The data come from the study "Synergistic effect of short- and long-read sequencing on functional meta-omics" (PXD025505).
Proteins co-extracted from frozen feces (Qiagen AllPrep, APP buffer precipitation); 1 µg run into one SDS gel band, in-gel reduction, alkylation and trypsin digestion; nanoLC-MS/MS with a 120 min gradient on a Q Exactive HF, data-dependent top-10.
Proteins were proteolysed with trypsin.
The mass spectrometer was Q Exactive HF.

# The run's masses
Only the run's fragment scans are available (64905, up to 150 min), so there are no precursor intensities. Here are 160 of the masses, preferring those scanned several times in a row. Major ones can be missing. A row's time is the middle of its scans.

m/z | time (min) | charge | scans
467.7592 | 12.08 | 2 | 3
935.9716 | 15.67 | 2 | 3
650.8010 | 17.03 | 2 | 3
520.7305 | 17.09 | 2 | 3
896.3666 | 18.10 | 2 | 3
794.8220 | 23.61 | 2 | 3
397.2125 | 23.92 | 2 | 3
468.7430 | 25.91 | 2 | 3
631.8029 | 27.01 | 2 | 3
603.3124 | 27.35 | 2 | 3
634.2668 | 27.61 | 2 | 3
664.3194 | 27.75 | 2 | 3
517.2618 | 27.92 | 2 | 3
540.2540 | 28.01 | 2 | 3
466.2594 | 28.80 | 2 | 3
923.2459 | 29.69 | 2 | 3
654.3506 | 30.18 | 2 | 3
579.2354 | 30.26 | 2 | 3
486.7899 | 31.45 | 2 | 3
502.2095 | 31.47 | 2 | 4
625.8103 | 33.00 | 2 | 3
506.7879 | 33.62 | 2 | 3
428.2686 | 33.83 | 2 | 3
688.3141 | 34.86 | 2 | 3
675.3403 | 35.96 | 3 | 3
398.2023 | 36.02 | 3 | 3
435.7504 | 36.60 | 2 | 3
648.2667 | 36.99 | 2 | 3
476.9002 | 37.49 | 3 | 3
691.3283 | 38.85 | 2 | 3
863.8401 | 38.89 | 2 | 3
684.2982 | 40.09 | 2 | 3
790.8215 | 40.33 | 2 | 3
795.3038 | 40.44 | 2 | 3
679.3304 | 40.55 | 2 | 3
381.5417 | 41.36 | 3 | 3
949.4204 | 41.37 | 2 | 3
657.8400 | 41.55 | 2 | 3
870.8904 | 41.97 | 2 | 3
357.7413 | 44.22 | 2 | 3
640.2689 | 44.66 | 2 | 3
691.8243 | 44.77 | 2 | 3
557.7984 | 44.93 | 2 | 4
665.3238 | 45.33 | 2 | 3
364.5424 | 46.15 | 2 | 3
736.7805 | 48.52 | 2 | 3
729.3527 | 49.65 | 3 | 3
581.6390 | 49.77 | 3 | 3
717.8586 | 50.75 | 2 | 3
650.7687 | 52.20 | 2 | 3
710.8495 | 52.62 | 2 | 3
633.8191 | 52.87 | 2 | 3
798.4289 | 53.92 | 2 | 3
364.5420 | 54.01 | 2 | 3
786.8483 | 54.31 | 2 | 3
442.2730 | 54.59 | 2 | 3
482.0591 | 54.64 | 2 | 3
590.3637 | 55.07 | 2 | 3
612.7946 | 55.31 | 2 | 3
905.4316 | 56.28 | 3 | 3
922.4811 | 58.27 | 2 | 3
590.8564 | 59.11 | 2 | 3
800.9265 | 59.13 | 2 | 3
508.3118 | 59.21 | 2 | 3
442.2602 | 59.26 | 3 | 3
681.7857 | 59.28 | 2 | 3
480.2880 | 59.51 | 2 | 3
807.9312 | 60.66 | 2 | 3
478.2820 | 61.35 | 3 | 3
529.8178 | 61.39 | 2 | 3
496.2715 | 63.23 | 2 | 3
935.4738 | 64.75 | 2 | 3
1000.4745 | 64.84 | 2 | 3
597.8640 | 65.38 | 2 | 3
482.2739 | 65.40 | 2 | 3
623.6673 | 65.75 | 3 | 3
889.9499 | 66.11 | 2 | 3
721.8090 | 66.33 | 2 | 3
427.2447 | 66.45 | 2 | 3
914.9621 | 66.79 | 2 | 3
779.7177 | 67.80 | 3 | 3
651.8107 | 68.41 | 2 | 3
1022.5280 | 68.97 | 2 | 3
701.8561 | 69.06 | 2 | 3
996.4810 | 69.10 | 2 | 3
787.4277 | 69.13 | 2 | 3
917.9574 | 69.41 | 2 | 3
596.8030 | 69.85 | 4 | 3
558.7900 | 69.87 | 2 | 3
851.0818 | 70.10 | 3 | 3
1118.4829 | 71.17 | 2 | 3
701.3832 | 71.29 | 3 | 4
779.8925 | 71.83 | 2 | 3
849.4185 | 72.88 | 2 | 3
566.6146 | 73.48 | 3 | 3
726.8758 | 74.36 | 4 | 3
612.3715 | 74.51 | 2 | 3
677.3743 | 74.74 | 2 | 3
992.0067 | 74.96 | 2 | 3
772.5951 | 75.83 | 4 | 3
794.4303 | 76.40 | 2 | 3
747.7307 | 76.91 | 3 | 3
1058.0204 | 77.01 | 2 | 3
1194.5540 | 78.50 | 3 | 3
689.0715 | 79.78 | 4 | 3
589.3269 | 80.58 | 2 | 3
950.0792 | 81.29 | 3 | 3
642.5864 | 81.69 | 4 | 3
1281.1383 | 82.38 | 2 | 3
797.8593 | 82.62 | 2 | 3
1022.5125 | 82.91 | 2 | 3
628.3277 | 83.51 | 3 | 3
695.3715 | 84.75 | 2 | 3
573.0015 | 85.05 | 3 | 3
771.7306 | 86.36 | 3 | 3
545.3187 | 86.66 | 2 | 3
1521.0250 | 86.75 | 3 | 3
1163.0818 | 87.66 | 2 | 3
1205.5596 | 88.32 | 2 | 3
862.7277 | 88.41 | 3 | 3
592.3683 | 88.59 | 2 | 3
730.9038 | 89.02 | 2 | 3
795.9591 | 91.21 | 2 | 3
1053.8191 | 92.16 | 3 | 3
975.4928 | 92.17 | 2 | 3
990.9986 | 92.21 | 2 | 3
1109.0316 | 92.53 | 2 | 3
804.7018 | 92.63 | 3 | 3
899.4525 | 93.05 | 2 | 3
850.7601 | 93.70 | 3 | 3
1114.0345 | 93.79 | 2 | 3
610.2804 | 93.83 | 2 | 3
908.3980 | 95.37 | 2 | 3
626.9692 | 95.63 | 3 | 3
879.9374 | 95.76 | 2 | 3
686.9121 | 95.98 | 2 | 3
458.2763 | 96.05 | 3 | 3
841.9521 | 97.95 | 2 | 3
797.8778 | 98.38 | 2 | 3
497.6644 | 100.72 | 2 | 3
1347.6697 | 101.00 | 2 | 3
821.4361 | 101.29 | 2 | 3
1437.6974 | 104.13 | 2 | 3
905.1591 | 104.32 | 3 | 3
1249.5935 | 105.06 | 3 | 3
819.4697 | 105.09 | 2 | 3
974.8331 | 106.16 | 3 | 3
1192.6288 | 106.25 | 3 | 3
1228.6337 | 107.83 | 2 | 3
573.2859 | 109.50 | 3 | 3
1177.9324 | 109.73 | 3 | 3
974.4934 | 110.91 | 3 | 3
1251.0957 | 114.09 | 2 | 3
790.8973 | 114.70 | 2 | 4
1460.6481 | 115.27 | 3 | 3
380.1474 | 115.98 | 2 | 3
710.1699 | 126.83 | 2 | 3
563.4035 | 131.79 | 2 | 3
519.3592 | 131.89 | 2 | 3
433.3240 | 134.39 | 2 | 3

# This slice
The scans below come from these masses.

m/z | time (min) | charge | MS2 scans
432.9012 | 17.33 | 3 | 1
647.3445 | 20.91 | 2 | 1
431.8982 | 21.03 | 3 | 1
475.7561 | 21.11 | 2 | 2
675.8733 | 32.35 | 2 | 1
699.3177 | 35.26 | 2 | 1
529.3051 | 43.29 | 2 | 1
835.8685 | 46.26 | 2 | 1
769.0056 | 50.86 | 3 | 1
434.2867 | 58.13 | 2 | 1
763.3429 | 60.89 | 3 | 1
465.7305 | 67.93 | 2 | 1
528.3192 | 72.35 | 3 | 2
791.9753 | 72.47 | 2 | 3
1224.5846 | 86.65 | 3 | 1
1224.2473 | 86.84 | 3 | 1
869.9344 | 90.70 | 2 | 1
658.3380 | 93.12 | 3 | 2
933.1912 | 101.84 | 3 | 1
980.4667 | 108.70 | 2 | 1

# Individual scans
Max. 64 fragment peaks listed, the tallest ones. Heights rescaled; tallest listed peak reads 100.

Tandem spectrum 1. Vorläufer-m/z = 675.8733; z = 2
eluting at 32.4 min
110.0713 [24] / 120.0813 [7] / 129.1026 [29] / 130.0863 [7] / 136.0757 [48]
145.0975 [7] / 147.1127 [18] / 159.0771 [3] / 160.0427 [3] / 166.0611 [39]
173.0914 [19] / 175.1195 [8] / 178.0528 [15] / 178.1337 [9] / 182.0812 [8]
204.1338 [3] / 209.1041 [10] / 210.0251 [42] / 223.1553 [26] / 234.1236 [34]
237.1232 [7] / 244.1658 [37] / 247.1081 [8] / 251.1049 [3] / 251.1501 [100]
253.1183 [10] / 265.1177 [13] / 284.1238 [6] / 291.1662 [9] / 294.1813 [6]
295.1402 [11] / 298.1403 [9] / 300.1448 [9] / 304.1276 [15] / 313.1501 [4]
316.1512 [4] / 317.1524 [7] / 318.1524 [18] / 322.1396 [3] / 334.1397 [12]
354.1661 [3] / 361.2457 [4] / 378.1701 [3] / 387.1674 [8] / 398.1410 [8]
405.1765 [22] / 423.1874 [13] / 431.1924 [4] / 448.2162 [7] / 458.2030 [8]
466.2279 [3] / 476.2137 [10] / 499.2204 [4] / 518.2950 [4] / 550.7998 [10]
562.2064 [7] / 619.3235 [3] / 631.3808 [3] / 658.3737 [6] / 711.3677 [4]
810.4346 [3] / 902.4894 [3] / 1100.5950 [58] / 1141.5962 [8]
ID: LHPGESVIQVSGK [99%]
Labelled peaks: 147.1127: y1; 204.1338: y2; 291.1662: y3; 518.2950: y5; 631.3808: y6; 1100.5950: y11; 550.7998: y11++; 619.3235: y12++; 251.1501: b2; 129.1026: y1-H2O; 130.0863: y1-NH3; 223.1553: a2; 284.1238: int PGE; 298.1403: int ESV-H2O; 316.1512: int ESV; 110.0713: immonium H

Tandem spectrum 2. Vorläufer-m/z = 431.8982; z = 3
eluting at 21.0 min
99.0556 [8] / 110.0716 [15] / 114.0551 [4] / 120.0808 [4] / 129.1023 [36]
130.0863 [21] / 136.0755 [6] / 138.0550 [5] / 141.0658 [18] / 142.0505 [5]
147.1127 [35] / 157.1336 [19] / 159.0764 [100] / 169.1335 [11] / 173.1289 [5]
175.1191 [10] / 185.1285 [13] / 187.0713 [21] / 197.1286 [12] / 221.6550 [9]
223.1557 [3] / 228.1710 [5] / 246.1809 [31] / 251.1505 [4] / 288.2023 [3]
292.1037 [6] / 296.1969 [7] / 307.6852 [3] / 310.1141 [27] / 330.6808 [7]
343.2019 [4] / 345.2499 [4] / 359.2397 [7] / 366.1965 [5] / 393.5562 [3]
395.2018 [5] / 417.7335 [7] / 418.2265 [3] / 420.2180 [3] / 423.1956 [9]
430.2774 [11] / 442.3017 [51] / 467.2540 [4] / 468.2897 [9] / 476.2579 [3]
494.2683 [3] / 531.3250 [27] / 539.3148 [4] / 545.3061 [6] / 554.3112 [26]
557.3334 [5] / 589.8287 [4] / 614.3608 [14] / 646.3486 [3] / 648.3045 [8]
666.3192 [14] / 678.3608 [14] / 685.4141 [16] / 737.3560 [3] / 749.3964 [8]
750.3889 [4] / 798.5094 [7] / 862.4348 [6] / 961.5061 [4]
ID: DAGDHIKDPVVK [99%]
Labelled peaks: 147.1127: y1; 246.1809: y2; 345.2499: y3; 173.1289: y3++; 442.3017: y4; 221.6550: y4++; 557.3334: y5; 798.5094: y7; 468.2897: y8++; 554.3112: y10++; 589.8287: y11++; 393.5562: y11+++; 187.0713: b2; 737.3560: b7; 129.1023: y1-H2O; 130.0863: y1-NH3; 228.1710: y2-H2O; 539.3148: y5-H2O; 545.3061: y10-H2O++; 159.0764: a2; 169.1335: int PV-CO; 197.1286: int PV; 223.1557: int HI-CO; 251.1505: int HI; 296.1969: int PVV; 310.1141: int GDH; 423.1956: int GDHI; 494.2683: int DHIK; 110.0716: immonium H

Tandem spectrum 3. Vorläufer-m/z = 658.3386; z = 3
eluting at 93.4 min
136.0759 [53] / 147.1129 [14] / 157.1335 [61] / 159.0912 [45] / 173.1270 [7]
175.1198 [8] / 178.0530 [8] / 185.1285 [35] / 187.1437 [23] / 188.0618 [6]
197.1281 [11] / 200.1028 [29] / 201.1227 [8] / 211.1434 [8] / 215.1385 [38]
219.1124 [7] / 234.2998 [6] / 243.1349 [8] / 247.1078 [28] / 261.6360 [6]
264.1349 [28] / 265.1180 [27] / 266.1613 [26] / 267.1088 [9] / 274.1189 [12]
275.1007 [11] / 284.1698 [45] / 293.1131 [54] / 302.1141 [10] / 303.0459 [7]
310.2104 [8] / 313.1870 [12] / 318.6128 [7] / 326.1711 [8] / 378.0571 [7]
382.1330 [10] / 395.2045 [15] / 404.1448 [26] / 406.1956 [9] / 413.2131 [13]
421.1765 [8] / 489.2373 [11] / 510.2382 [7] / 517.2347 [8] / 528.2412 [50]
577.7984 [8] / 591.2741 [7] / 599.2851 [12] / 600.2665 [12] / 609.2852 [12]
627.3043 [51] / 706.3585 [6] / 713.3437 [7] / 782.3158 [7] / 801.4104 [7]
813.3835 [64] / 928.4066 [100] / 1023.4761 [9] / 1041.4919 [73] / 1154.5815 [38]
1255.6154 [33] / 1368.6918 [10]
ID: LAQYELTLLDWVDEHK [99%]
Labelled peaks: 147.1129: y1; 284.1698: y2; 413.2131: y3; 528.2412: y4; 627.3043: y5; 813.3835: y6; 928.4066: y7; 1041.4919: y8; 1154.5815: y9; 577.7984: y9++; 1255.6154: y10; 1368.6918: y11; 185.1285: b2; 313.1870: b3; 266.1613: y2-H2O; 395.2045: y3-H2O; 510.2382: y4-H2O; 1023.4761: y8-H2O; 801.4104: b7-H2O; 157.1335: a2; 187.1437: int LT-CO; 197.1281: int LT-H2O; 200.1028: int AQ; 215.1385: int LT; 243.1349: int EL; 265.1180: int YE-CO; 267.1088: int EH; 274.1189: int DW-CO; 275.1007: int YE-H2O; 293.1131: int YE; 302.1141: int DW; 382.1330: int DEH; 406.1956: int YEL; 136.0759: immonium Y; 159.0912: immonium W

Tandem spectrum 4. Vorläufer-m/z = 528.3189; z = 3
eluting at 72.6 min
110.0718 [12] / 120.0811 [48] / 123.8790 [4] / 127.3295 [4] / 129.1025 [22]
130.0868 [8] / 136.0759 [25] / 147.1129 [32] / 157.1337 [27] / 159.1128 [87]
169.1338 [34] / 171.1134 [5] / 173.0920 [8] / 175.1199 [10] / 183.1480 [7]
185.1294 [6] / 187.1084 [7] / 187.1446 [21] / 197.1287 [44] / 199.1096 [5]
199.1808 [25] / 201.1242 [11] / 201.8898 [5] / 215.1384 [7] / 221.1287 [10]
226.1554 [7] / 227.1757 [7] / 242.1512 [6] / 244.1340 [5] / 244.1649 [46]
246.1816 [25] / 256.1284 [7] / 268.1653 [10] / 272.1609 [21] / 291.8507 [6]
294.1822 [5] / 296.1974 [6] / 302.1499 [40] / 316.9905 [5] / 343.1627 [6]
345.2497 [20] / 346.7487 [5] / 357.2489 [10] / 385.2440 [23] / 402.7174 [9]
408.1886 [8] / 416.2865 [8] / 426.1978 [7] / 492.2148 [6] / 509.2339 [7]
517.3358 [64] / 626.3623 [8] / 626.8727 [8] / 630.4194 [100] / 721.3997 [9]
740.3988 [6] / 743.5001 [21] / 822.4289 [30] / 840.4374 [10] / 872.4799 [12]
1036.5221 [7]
ID: VPVPTGSTTLLTAVVK [99%]
Labelled peaks: 147.1129: y1; 246.1816: y2; 345.2497: y3; 416.2865: y4; 517.3358: y5; 630.4194: y6; 743.5001: y7; 197.1287: b2; 296.1974: b3; 129.1025: y1-H2O; 130.0868: y1-NH3; 822.4289: b9-H2O; 169.1338: a2; 256.1284: int PTG; 272.1609: int TAV; 294.1822: int PVP; 343.1627: int PTGS; 385.2440: int LTAV

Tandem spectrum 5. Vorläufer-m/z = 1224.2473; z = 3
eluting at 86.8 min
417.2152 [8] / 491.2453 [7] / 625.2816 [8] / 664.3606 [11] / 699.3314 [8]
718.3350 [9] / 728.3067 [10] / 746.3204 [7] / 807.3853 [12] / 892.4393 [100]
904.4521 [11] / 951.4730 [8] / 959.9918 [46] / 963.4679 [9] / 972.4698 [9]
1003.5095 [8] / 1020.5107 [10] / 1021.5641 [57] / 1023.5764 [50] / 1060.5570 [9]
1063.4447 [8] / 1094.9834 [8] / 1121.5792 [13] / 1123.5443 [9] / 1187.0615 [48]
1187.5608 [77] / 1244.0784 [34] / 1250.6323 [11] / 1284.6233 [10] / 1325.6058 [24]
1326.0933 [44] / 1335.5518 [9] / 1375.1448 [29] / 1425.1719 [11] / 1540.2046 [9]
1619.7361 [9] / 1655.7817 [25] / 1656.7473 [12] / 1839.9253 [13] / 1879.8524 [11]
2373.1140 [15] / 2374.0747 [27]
ID: YGITGTTEVVYNPSYEQLFEEETKPGLEGYEK [90%]
Labelled peaks: 625.2816: y5; 892.4393: y8; 1121.5792: y10; 1250.6323: y11; 1655.7817: y14; 2373.1140: y20; 1187.0615: y20++; 1244.0784: y21++; 1325.6058: y22++; 1375.1448: y23++; 417.2152: b4-H2O; 904.4521: b9-H2O; 1003.5095: b10-H2O; 491.2453: int EVVY; 718.3350: int PSYEQL; 1187.5608: y20++ M+1

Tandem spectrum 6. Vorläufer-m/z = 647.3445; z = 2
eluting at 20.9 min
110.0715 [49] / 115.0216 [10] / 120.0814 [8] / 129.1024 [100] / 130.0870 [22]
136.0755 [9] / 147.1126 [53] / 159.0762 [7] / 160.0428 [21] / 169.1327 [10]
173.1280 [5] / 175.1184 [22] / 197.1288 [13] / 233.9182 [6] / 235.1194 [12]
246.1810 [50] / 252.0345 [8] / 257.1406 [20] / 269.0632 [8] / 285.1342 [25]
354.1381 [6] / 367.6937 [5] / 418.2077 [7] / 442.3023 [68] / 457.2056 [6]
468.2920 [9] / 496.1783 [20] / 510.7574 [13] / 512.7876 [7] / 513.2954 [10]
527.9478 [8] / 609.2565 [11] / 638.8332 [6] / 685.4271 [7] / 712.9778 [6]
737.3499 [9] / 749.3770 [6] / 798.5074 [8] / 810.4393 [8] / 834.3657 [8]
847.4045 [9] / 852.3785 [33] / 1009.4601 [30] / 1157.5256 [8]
The same neutral mass as scan 2, at another charge and at about the same time. Recurring here: scan 2's b7, y1, y2, y4, y7 and y8++.
ID: DAGDHIKDPVVK [99%]
Labelled peaks: 147.1126: y1; 246.1810: y2; 442.3023: y4; 685.4271: y6; 798.5074: y7; 468.2920: y8++; 496.1783: b5; 609.2565: b6; 737.3499: b7; 852.3785: b8; 129.1024: y1-H2O; 130.0870: y1-NH3; 834.3657: b8-H2O; 159.0762: a2; 638.8332: precursor-NH3++; 169.1327: int PV-CO; 197.1288: int PV; 110.0715: immonium H

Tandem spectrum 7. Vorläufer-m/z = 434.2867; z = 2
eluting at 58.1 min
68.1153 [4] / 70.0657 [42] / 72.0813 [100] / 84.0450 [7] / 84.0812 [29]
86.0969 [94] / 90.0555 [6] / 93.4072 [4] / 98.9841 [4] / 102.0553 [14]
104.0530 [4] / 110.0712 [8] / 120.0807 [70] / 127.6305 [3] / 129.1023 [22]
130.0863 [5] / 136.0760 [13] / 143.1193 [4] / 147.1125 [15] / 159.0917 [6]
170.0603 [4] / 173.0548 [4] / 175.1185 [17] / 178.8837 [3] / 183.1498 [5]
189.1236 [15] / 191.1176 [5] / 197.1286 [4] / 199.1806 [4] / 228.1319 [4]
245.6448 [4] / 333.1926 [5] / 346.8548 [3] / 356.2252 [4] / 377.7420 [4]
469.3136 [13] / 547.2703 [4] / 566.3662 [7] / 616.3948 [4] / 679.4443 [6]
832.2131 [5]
ID: KLNIPIVA [70%]
Labelled peaks: 90.0555: y1; 189.1236: y2; 356.2252: b3; 469.3136: b4; 566.3662: b5; 679.4443: b6; 70.0657: immonium P; 72.0813: immonium V; 84.0812: immonium K-NH3; 86.0969: immonium L/I

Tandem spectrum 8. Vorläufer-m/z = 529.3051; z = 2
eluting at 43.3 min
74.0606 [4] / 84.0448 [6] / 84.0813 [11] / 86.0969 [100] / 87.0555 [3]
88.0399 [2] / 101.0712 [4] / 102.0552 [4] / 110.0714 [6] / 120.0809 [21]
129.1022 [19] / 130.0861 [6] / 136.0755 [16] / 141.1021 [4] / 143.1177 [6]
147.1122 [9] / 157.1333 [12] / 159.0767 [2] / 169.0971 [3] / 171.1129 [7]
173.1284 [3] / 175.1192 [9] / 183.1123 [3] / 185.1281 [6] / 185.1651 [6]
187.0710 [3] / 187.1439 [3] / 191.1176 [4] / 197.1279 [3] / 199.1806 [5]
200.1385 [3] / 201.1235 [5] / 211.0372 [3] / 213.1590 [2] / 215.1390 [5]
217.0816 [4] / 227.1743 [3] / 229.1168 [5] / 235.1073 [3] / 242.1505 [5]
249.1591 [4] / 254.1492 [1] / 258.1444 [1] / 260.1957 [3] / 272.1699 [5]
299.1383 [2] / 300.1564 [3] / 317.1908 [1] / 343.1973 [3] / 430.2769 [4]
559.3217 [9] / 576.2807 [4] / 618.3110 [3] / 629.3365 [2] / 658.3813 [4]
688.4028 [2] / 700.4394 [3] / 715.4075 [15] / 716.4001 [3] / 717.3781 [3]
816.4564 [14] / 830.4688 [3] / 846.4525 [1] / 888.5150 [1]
ID: AGITGVEIAAR [99%]
Labelled peaks: 175.1192: y1; 317.1908: y3; 430.2769: y4; 559.3217: y5; 658.3813: y6; 715.4075: y7; 816.4564: y8; 242.1505: b3; 343.1973: b4; 101.0712: a2; 258.1444: int TGV; 74.0606: immonium T; 84.0448: immonium E-H2O; 86.0969: immonium L/I; 102.0552: immonium E

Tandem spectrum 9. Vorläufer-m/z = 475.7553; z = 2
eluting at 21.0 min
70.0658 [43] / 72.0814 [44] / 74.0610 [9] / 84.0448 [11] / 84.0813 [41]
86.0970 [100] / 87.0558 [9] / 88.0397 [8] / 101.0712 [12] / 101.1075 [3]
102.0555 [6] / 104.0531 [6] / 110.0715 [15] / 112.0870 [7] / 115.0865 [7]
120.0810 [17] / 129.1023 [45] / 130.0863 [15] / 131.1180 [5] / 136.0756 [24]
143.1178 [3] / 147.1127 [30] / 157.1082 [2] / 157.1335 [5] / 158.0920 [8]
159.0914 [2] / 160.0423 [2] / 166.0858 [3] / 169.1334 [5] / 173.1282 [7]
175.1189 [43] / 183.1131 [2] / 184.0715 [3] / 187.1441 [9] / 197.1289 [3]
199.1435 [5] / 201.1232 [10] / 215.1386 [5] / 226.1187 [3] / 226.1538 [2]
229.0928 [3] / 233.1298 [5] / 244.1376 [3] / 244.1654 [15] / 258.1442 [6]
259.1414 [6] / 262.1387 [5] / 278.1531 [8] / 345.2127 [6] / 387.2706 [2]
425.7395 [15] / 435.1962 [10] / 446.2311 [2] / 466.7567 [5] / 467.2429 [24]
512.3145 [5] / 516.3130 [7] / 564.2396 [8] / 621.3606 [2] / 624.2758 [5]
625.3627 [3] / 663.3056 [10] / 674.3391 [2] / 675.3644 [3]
ID: RYDEVIR [90%]
Labelled peaks: 175.1189: y1; 387.2706: y3; 516.3130: y4; 435.1962: b3; 564.2396: b4; 663.3056: b5; 157.1082: y1-H2O; 158.0920: y1-NH3; 467.2429: precursor-NH3++; 72.0814: immonium V; 84.0448: immonium E-H2O; 86.0970: immonium L/I; 88.0397: immonium D; 102.0555: immonium E; 112.0870: immonium R-NH3; 136.0756: immonium Y

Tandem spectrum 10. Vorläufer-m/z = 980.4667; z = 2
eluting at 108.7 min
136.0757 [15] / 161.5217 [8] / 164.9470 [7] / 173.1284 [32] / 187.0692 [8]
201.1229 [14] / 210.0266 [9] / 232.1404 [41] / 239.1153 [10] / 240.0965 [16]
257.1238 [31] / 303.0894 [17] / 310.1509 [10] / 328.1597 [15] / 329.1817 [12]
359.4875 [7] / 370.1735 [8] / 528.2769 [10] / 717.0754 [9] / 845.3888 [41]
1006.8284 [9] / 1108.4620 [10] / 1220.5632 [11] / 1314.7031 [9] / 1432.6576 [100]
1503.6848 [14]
ID: TVQQAPDIFDFFFGDGR [90%]
Labelled peaks: 232.1404: y2; 845.3888: y7; 1220.5632: y10; 1432.6576: y12; 1503.6848: y13; 201.1229: b2; 329.1817: b3; 528.2769: b5; 173.1284: a2; 257.1238: int QQ; 328.1597: int QQA

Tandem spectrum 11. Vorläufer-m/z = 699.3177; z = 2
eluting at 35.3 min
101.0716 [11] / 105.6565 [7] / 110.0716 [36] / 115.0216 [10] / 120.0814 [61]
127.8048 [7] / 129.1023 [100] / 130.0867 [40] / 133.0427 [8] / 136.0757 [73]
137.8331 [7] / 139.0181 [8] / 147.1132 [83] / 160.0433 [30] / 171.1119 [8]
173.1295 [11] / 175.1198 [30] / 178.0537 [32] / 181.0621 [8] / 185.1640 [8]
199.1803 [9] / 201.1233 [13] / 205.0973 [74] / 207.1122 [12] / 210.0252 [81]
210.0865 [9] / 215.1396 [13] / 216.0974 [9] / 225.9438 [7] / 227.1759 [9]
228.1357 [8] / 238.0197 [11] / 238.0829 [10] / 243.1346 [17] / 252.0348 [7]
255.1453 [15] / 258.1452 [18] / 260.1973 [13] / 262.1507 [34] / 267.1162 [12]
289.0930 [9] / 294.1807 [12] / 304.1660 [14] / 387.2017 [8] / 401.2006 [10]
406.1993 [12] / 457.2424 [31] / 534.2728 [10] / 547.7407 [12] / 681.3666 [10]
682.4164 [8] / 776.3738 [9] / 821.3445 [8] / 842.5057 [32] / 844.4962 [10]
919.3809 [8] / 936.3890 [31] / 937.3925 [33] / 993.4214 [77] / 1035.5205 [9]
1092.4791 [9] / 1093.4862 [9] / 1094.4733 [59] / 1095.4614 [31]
ID: FGVTGC(+57.02)QNNC(+57.02)LK [99%]
Labelled peaks: 147.1132: y1; 260.1973: y2; 534.2728: y4; 776.3738: y6; 993.4214: y8; 1094.4733: y9; 547.7407: y9++; 205.0973: b2; 304.1660: b3; 129.1023: y1-H2O; 130.0867: y1-NH3; 919.3809: y7-NH3; 387.2017: b4-H2O; 258.1452: int GVT; 101.0716: immonium Q; 120.0814: immonium F; 133.0427: immonium C(cam)

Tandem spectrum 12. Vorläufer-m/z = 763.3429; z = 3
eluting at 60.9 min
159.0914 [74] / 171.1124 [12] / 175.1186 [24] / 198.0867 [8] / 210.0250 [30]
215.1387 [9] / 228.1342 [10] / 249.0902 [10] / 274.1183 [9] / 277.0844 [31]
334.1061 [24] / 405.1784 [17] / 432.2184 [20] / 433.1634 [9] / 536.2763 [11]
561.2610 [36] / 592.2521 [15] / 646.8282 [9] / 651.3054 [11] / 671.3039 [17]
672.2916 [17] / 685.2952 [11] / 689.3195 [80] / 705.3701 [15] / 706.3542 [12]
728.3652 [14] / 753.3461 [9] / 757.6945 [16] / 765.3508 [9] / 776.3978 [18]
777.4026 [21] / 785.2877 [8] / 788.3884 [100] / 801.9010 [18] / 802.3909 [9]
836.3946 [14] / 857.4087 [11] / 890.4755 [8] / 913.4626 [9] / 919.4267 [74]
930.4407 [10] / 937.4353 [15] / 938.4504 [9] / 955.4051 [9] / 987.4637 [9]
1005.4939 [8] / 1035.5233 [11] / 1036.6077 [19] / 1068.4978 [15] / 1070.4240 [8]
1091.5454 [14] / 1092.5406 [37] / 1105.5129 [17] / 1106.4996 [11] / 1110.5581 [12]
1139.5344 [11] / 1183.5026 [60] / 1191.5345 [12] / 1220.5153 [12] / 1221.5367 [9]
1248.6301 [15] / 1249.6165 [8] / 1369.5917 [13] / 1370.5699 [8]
ID: IGEVHDGGATMDWMVQEQER [99%]
Labelled peaks: 175.1186: y1; 432.2184: y3; 561.2610: y4; 689.3195: y5; 788.3884: y6; 919.4267: y7; 1105.5129: y8; 171.1124: b2; 536.2763: b5; 651.3054: b6; 765.3508: b8; 836.3946: b9; 937.4353: b10; 1183.5026: b12; 592.2521: b12++; 1369.5917: b13; 685.2952: b13++; 671.3039: y5-H2O; 672.2916: y5-NH3; 228.1342: int VQ; 159.0914: immonium W

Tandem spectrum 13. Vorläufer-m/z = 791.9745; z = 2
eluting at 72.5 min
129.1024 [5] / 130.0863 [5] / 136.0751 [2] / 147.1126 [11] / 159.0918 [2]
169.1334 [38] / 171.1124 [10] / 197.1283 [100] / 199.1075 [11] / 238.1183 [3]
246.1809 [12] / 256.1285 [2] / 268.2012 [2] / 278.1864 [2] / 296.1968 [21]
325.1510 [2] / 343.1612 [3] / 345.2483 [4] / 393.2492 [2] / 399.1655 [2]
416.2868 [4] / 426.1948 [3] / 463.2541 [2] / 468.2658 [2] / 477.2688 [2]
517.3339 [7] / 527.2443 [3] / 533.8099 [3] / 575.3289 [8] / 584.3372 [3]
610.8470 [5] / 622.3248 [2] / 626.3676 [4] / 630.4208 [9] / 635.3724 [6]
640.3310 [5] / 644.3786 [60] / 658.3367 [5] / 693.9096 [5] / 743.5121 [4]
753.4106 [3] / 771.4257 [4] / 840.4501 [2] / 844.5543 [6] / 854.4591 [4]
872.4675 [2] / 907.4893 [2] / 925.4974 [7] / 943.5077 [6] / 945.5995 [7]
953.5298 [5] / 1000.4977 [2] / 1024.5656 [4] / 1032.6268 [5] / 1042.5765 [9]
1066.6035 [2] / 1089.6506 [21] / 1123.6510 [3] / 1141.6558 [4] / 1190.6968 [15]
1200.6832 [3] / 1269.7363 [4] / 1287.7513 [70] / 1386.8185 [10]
Same neutral mass as scan 4, at another charge and at about the same time. Recurring here: scan 4's b2, b3, y1, y2, y3, y4, y5 and y6.
ID: VPVPTGSTTLLTAVVK [99%]
Labelled peaks: 147.1126: y1; 246.1809: y2; 345.2483: y3; 416.2868: y4; 517.3339: y5; 630.4208: y6; 844.5543: y8; 945.5995: y9; 1032.6268: y10; 1089.6506: y11; 1190.6968: y12; 1287.7513: y13; 644.3786: y13++; 1386.8185: y14; 693.9096: y14++; 197.1283: b2; 296.1968: b3; 393.2492: b4; 840.4501: b9; 953.5298: b10; 1066.6035: b11; 129.1024: y1-H2O; 130.0863: y1-NH3; 1269.7363: y13-H2O; 635.3724: y13-H2O++; 278.1864: b3-H2O; 169.1334: a2; 268.2012: a3; 171.1124: int AV; 199.1075: int PT; 238.1183: int PTG-H2O; 256.1285: int PTG; 343.1612: int PTGS

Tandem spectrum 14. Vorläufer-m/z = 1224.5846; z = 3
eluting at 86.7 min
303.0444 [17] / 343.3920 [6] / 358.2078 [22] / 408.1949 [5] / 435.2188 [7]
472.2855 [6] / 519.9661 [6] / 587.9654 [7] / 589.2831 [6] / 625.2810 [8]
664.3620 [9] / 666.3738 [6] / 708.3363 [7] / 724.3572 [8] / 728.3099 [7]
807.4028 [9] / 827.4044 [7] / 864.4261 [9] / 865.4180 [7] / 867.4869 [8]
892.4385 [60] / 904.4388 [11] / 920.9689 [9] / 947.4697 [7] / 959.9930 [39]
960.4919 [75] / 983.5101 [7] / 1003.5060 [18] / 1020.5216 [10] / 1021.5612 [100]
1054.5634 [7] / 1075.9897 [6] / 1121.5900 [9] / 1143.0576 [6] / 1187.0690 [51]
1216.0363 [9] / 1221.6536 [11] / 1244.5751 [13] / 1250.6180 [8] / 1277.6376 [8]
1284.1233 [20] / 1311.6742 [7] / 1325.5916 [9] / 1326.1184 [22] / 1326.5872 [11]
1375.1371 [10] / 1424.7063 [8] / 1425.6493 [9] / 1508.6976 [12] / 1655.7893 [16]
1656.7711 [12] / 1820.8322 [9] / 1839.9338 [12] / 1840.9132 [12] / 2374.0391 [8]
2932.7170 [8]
ID: YGITGTTEVVYNPSYEQLFEEETKPGLEGYEK at M+1 [70%]; else YGITGTTEVVYN(+0.98)PSYEQLFEEETKPGLEGYEK [20%]
The extra dalton could be deamidation or an isotope peak.
Labelled peaks, taking the likeliest candidate: 625.2810: y5; 892.4385: y8; 1020.5216: y9; 1121.5900: y10; 1250.6180: y11; 1508.6976: y13; 1655.7893: y14; 1187.0690: y20++; 1325.5916: y22++; 1375.1371: y23++; 1424.7063: y24++; 435.2188: b4; 904.4388: b9-H2O; 1003.5060: b10-H2O

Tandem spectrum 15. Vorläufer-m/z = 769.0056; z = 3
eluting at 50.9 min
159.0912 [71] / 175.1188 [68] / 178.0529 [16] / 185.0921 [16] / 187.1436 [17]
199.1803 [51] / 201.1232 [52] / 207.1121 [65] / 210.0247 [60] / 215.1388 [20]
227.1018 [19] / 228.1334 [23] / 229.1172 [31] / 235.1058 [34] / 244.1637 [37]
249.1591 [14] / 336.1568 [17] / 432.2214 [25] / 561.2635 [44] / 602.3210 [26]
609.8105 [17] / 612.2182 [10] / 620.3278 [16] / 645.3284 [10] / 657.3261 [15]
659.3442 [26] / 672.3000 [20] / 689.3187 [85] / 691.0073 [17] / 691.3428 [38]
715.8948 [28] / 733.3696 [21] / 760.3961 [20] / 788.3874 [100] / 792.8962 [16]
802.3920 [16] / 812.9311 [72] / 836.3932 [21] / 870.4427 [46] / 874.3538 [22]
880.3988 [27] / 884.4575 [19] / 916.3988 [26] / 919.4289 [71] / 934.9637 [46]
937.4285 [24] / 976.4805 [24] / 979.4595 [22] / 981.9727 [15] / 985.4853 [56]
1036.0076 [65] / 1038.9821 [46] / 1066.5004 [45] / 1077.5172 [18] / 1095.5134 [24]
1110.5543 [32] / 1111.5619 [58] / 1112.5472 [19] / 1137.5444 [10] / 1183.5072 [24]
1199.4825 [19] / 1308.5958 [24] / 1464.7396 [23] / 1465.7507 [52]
ID: IGEVHDGGATM(+15.99)DWMVQEQER at M+1 [60%]; else IGEVHDGGATMDWM(+15.99)VQEQER at M+1 [25%]
Same sequence; the site is what is uncertain.
Labelled peaks, taking the likeliest candidate: 175.1188: y1; 432.2214: y3; 561.2635: y4; 689.3187: y5; 788.3874: y6; 919.4289: y7; 836.3932: b9; 937.4285: b10; 1199.4825: b12; 672.3000: y5-NH3; 336.1568: y5-H2O++; 159.0912: immonium W

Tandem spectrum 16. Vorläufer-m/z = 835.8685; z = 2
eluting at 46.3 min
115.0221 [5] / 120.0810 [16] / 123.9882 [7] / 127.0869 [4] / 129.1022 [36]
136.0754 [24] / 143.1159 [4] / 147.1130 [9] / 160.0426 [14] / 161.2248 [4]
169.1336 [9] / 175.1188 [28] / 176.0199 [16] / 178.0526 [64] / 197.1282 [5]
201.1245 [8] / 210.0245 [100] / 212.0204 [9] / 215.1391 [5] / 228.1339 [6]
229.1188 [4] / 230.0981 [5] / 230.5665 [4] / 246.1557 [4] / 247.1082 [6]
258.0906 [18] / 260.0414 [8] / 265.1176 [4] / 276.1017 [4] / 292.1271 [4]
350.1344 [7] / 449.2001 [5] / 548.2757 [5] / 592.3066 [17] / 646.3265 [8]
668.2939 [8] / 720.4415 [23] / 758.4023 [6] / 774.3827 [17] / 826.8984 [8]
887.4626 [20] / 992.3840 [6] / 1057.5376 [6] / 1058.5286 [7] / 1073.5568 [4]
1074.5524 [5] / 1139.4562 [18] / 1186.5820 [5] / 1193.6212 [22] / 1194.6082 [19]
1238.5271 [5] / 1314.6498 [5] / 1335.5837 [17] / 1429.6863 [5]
ID: AMSC(+57.02)M(+15.99)WLQGQNTAR at M+1 [75%]; else AM(+15.99)SC(+57.02)MWLQGQNTAR at M+1 [10%]
Same sequence; the site is what is uncertain.
Labelled peaks, taking the likeliest candidate: 175.1188: y1; 246.1557: y2; 646.3265: y6; 774.3827: y7; 887.4626: y8; 1073.5568: y9; 1074.5524: y9 M+1

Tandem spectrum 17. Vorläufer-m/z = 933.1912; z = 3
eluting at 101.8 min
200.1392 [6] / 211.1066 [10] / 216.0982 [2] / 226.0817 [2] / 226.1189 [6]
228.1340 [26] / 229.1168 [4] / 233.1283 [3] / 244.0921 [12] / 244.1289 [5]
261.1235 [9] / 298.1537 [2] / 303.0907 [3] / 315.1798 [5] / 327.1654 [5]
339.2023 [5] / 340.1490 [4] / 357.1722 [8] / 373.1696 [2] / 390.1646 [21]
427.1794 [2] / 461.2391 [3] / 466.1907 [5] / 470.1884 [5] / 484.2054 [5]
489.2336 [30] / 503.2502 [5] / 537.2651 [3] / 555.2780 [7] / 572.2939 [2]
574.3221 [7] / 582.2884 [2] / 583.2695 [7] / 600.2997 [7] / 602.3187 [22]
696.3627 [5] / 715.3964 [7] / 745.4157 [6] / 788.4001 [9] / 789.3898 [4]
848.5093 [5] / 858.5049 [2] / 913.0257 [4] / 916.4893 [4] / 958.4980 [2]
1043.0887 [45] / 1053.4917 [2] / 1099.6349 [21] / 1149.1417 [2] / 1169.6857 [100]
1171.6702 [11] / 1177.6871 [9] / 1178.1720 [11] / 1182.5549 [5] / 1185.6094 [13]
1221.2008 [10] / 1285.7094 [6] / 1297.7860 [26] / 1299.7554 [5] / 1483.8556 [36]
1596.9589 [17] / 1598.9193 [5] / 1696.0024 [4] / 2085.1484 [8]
ID: LNESGKLPFEVVWKPTLITNELIR at M+1 [85%]
Labelled peaks: 745.4157: y6; 858.5049: y7; 1169.6857: y10; 1297.7860: y11; 1483.8556: y12; 228.1340: b2; 357.1722: b3; 211.1066: b2-NH3; 340.1490: b3-NH3; 427.1794: b4-NH3; 484.2054: b5-NH3; 200.1392: a2

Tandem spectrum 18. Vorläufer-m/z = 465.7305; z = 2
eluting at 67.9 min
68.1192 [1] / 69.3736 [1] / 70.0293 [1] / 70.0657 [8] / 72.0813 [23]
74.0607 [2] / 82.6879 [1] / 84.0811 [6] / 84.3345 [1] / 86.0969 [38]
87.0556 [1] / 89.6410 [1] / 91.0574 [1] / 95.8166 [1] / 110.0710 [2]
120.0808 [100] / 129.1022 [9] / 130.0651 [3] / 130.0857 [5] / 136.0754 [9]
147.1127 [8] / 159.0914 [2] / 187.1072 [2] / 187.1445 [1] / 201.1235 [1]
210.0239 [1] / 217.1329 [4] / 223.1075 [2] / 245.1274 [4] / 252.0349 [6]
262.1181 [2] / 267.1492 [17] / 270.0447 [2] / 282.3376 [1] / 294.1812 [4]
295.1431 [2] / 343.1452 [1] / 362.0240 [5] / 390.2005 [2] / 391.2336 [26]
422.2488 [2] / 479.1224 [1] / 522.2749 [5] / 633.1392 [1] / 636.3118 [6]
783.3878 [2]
ID: FFNNNFK [75%]
Labelled peaks: 147.1127: y1; 294.1812: y2; 522.2749: y4; 636.3118: y5; 783.3878: y6; 295.1431: b2; 129.1022: y1-H2O; 130.0857: y1-NH3; 267.1492: a2; 262.1181: int FN; 84.0811: immonium K-NH3; 87.0556: immonium N; 120.0808: immonium F

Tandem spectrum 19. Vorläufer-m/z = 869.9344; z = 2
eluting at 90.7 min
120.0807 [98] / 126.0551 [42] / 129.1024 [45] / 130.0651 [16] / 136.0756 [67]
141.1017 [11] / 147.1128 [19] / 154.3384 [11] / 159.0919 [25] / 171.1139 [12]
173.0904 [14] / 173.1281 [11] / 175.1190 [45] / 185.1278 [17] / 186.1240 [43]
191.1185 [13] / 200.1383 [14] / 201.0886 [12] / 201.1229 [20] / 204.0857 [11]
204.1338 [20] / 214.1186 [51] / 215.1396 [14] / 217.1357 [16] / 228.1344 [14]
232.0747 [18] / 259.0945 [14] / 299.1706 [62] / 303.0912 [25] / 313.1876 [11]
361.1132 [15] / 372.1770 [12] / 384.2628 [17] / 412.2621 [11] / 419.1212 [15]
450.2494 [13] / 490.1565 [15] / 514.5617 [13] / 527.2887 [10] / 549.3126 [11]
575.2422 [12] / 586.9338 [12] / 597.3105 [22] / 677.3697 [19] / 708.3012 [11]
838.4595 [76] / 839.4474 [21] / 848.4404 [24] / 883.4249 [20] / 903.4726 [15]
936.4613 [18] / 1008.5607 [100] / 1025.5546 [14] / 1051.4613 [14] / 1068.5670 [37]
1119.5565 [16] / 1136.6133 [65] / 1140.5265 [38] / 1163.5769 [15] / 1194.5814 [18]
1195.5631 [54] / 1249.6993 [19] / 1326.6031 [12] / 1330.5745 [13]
ID: AC(+57.02)EELQGIGALGFAFR [70%]; else AC(+57.02)EEIQGIGALGFAFR [30%]
I/L variants: identical fragment masses.
Labelled peaks, taking the likeliest candidate: 175.1190: y1; 597.3105: y5; 838.4595: y8; 1008.5607: y10; 1136.6133: y11; 1249.6993: y12; 232.0747: b2; 361.1132: b3; 490.1565: b4; 228.1344: int GIG; 299.1706: int LQG; 372.1770: int EEL; 419.1212: int C(+57.02)EE; 120.0807: immonium F

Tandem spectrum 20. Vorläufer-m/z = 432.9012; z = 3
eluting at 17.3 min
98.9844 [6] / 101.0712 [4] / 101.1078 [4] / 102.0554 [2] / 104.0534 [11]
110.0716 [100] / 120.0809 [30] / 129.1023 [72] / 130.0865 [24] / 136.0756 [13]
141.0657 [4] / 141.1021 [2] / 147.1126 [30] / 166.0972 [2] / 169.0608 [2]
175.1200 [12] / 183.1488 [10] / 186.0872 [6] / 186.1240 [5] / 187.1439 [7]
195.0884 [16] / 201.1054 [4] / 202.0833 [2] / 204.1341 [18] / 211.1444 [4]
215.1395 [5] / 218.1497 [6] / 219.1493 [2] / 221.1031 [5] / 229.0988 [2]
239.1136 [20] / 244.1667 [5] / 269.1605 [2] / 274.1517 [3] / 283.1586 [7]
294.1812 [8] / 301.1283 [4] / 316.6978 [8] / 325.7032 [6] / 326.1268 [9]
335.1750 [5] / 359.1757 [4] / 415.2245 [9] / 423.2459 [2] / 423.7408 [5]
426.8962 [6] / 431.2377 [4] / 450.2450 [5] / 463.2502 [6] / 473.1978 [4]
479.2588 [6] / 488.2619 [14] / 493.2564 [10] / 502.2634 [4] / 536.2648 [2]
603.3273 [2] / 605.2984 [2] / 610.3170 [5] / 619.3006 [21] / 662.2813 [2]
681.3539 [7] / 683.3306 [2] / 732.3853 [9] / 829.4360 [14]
ID: HTTKPLMGHFK [99%]
Labelled peaks: 147.1126: y1; 294.1812: y2; 431.2377: y3; 488.2619: y4; 619.3006: y5; 732.3853: y6; 829.4360: y7; 415.2245: y7++; 239.1136: b2; 283.1586: b5++; 502.2634: b9++; 129.1023: y1-H2O; 130.0865: y1-NH3; 221.1031: b2-H2O; 450.2450: b4-H2O; 274.1517: b5-H2O++; 493.2564: b9-H2O++; 426.8962: precursor-H2O+++; 183.1488: int PL-CO; 195.0884: int GH; 211.1444: int PL; 326.1268: int MGH; 473.1978: int MGHF; 536.2648: int PLMGH; 683.3306: int PLMGHF; 101.1078: immonium K; 104.0534: immonium M; 110.0716: immonium H; 120.0809: immonium F

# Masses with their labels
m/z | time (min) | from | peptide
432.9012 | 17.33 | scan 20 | HTTKPLMGHFK
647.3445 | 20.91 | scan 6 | DAGDHIKDPVVK
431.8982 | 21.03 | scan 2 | DAGDHIKDPVVK
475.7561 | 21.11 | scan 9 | RYDEVIR
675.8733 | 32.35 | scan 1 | LHPGESVIQVSGK
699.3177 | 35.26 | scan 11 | FGVTGC(+57.02)QNNC(+57.02)LK
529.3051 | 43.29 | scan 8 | AGITGVEIAAR
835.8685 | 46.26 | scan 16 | AMSC(+57.02)M(+15.99)WLQGQNTAR at M+1 (site uncertain)
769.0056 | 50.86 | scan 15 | IGEVHDGGATM(+15.99)DWMVQEQER at M+1 (site uncertain)
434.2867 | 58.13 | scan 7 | KLNIPIVA (uncertain)
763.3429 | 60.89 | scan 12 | IGEVHDGGATMDWMVQEQER
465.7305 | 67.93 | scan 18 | FFNNNFK (uncertain)
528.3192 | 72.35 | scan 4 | VPVPTGSTTLLTAVVK
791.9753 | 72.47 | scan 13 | VPVPTGSTTLLTAVVK
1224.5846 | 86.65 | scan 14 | YGITGTTEVVYNPSYEQLFEEETKPGLEGYEK at M+1 (uncertain)
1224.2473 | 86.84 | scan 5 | YGITGTTEVVYNPSYEQLFEEETKPGLEGYEK
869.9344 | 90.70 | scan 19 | AC(+57.02)EELQGIGALGFAFR (I or L uncertain)
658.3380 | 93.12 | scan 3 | LAQYELTLLDWVDEHK
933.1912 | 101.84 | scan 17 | LNESGKLPFEVVWKPTLITNELIR at M+1
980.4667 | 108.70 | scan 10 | TVQQAPDIFDFFFGDGR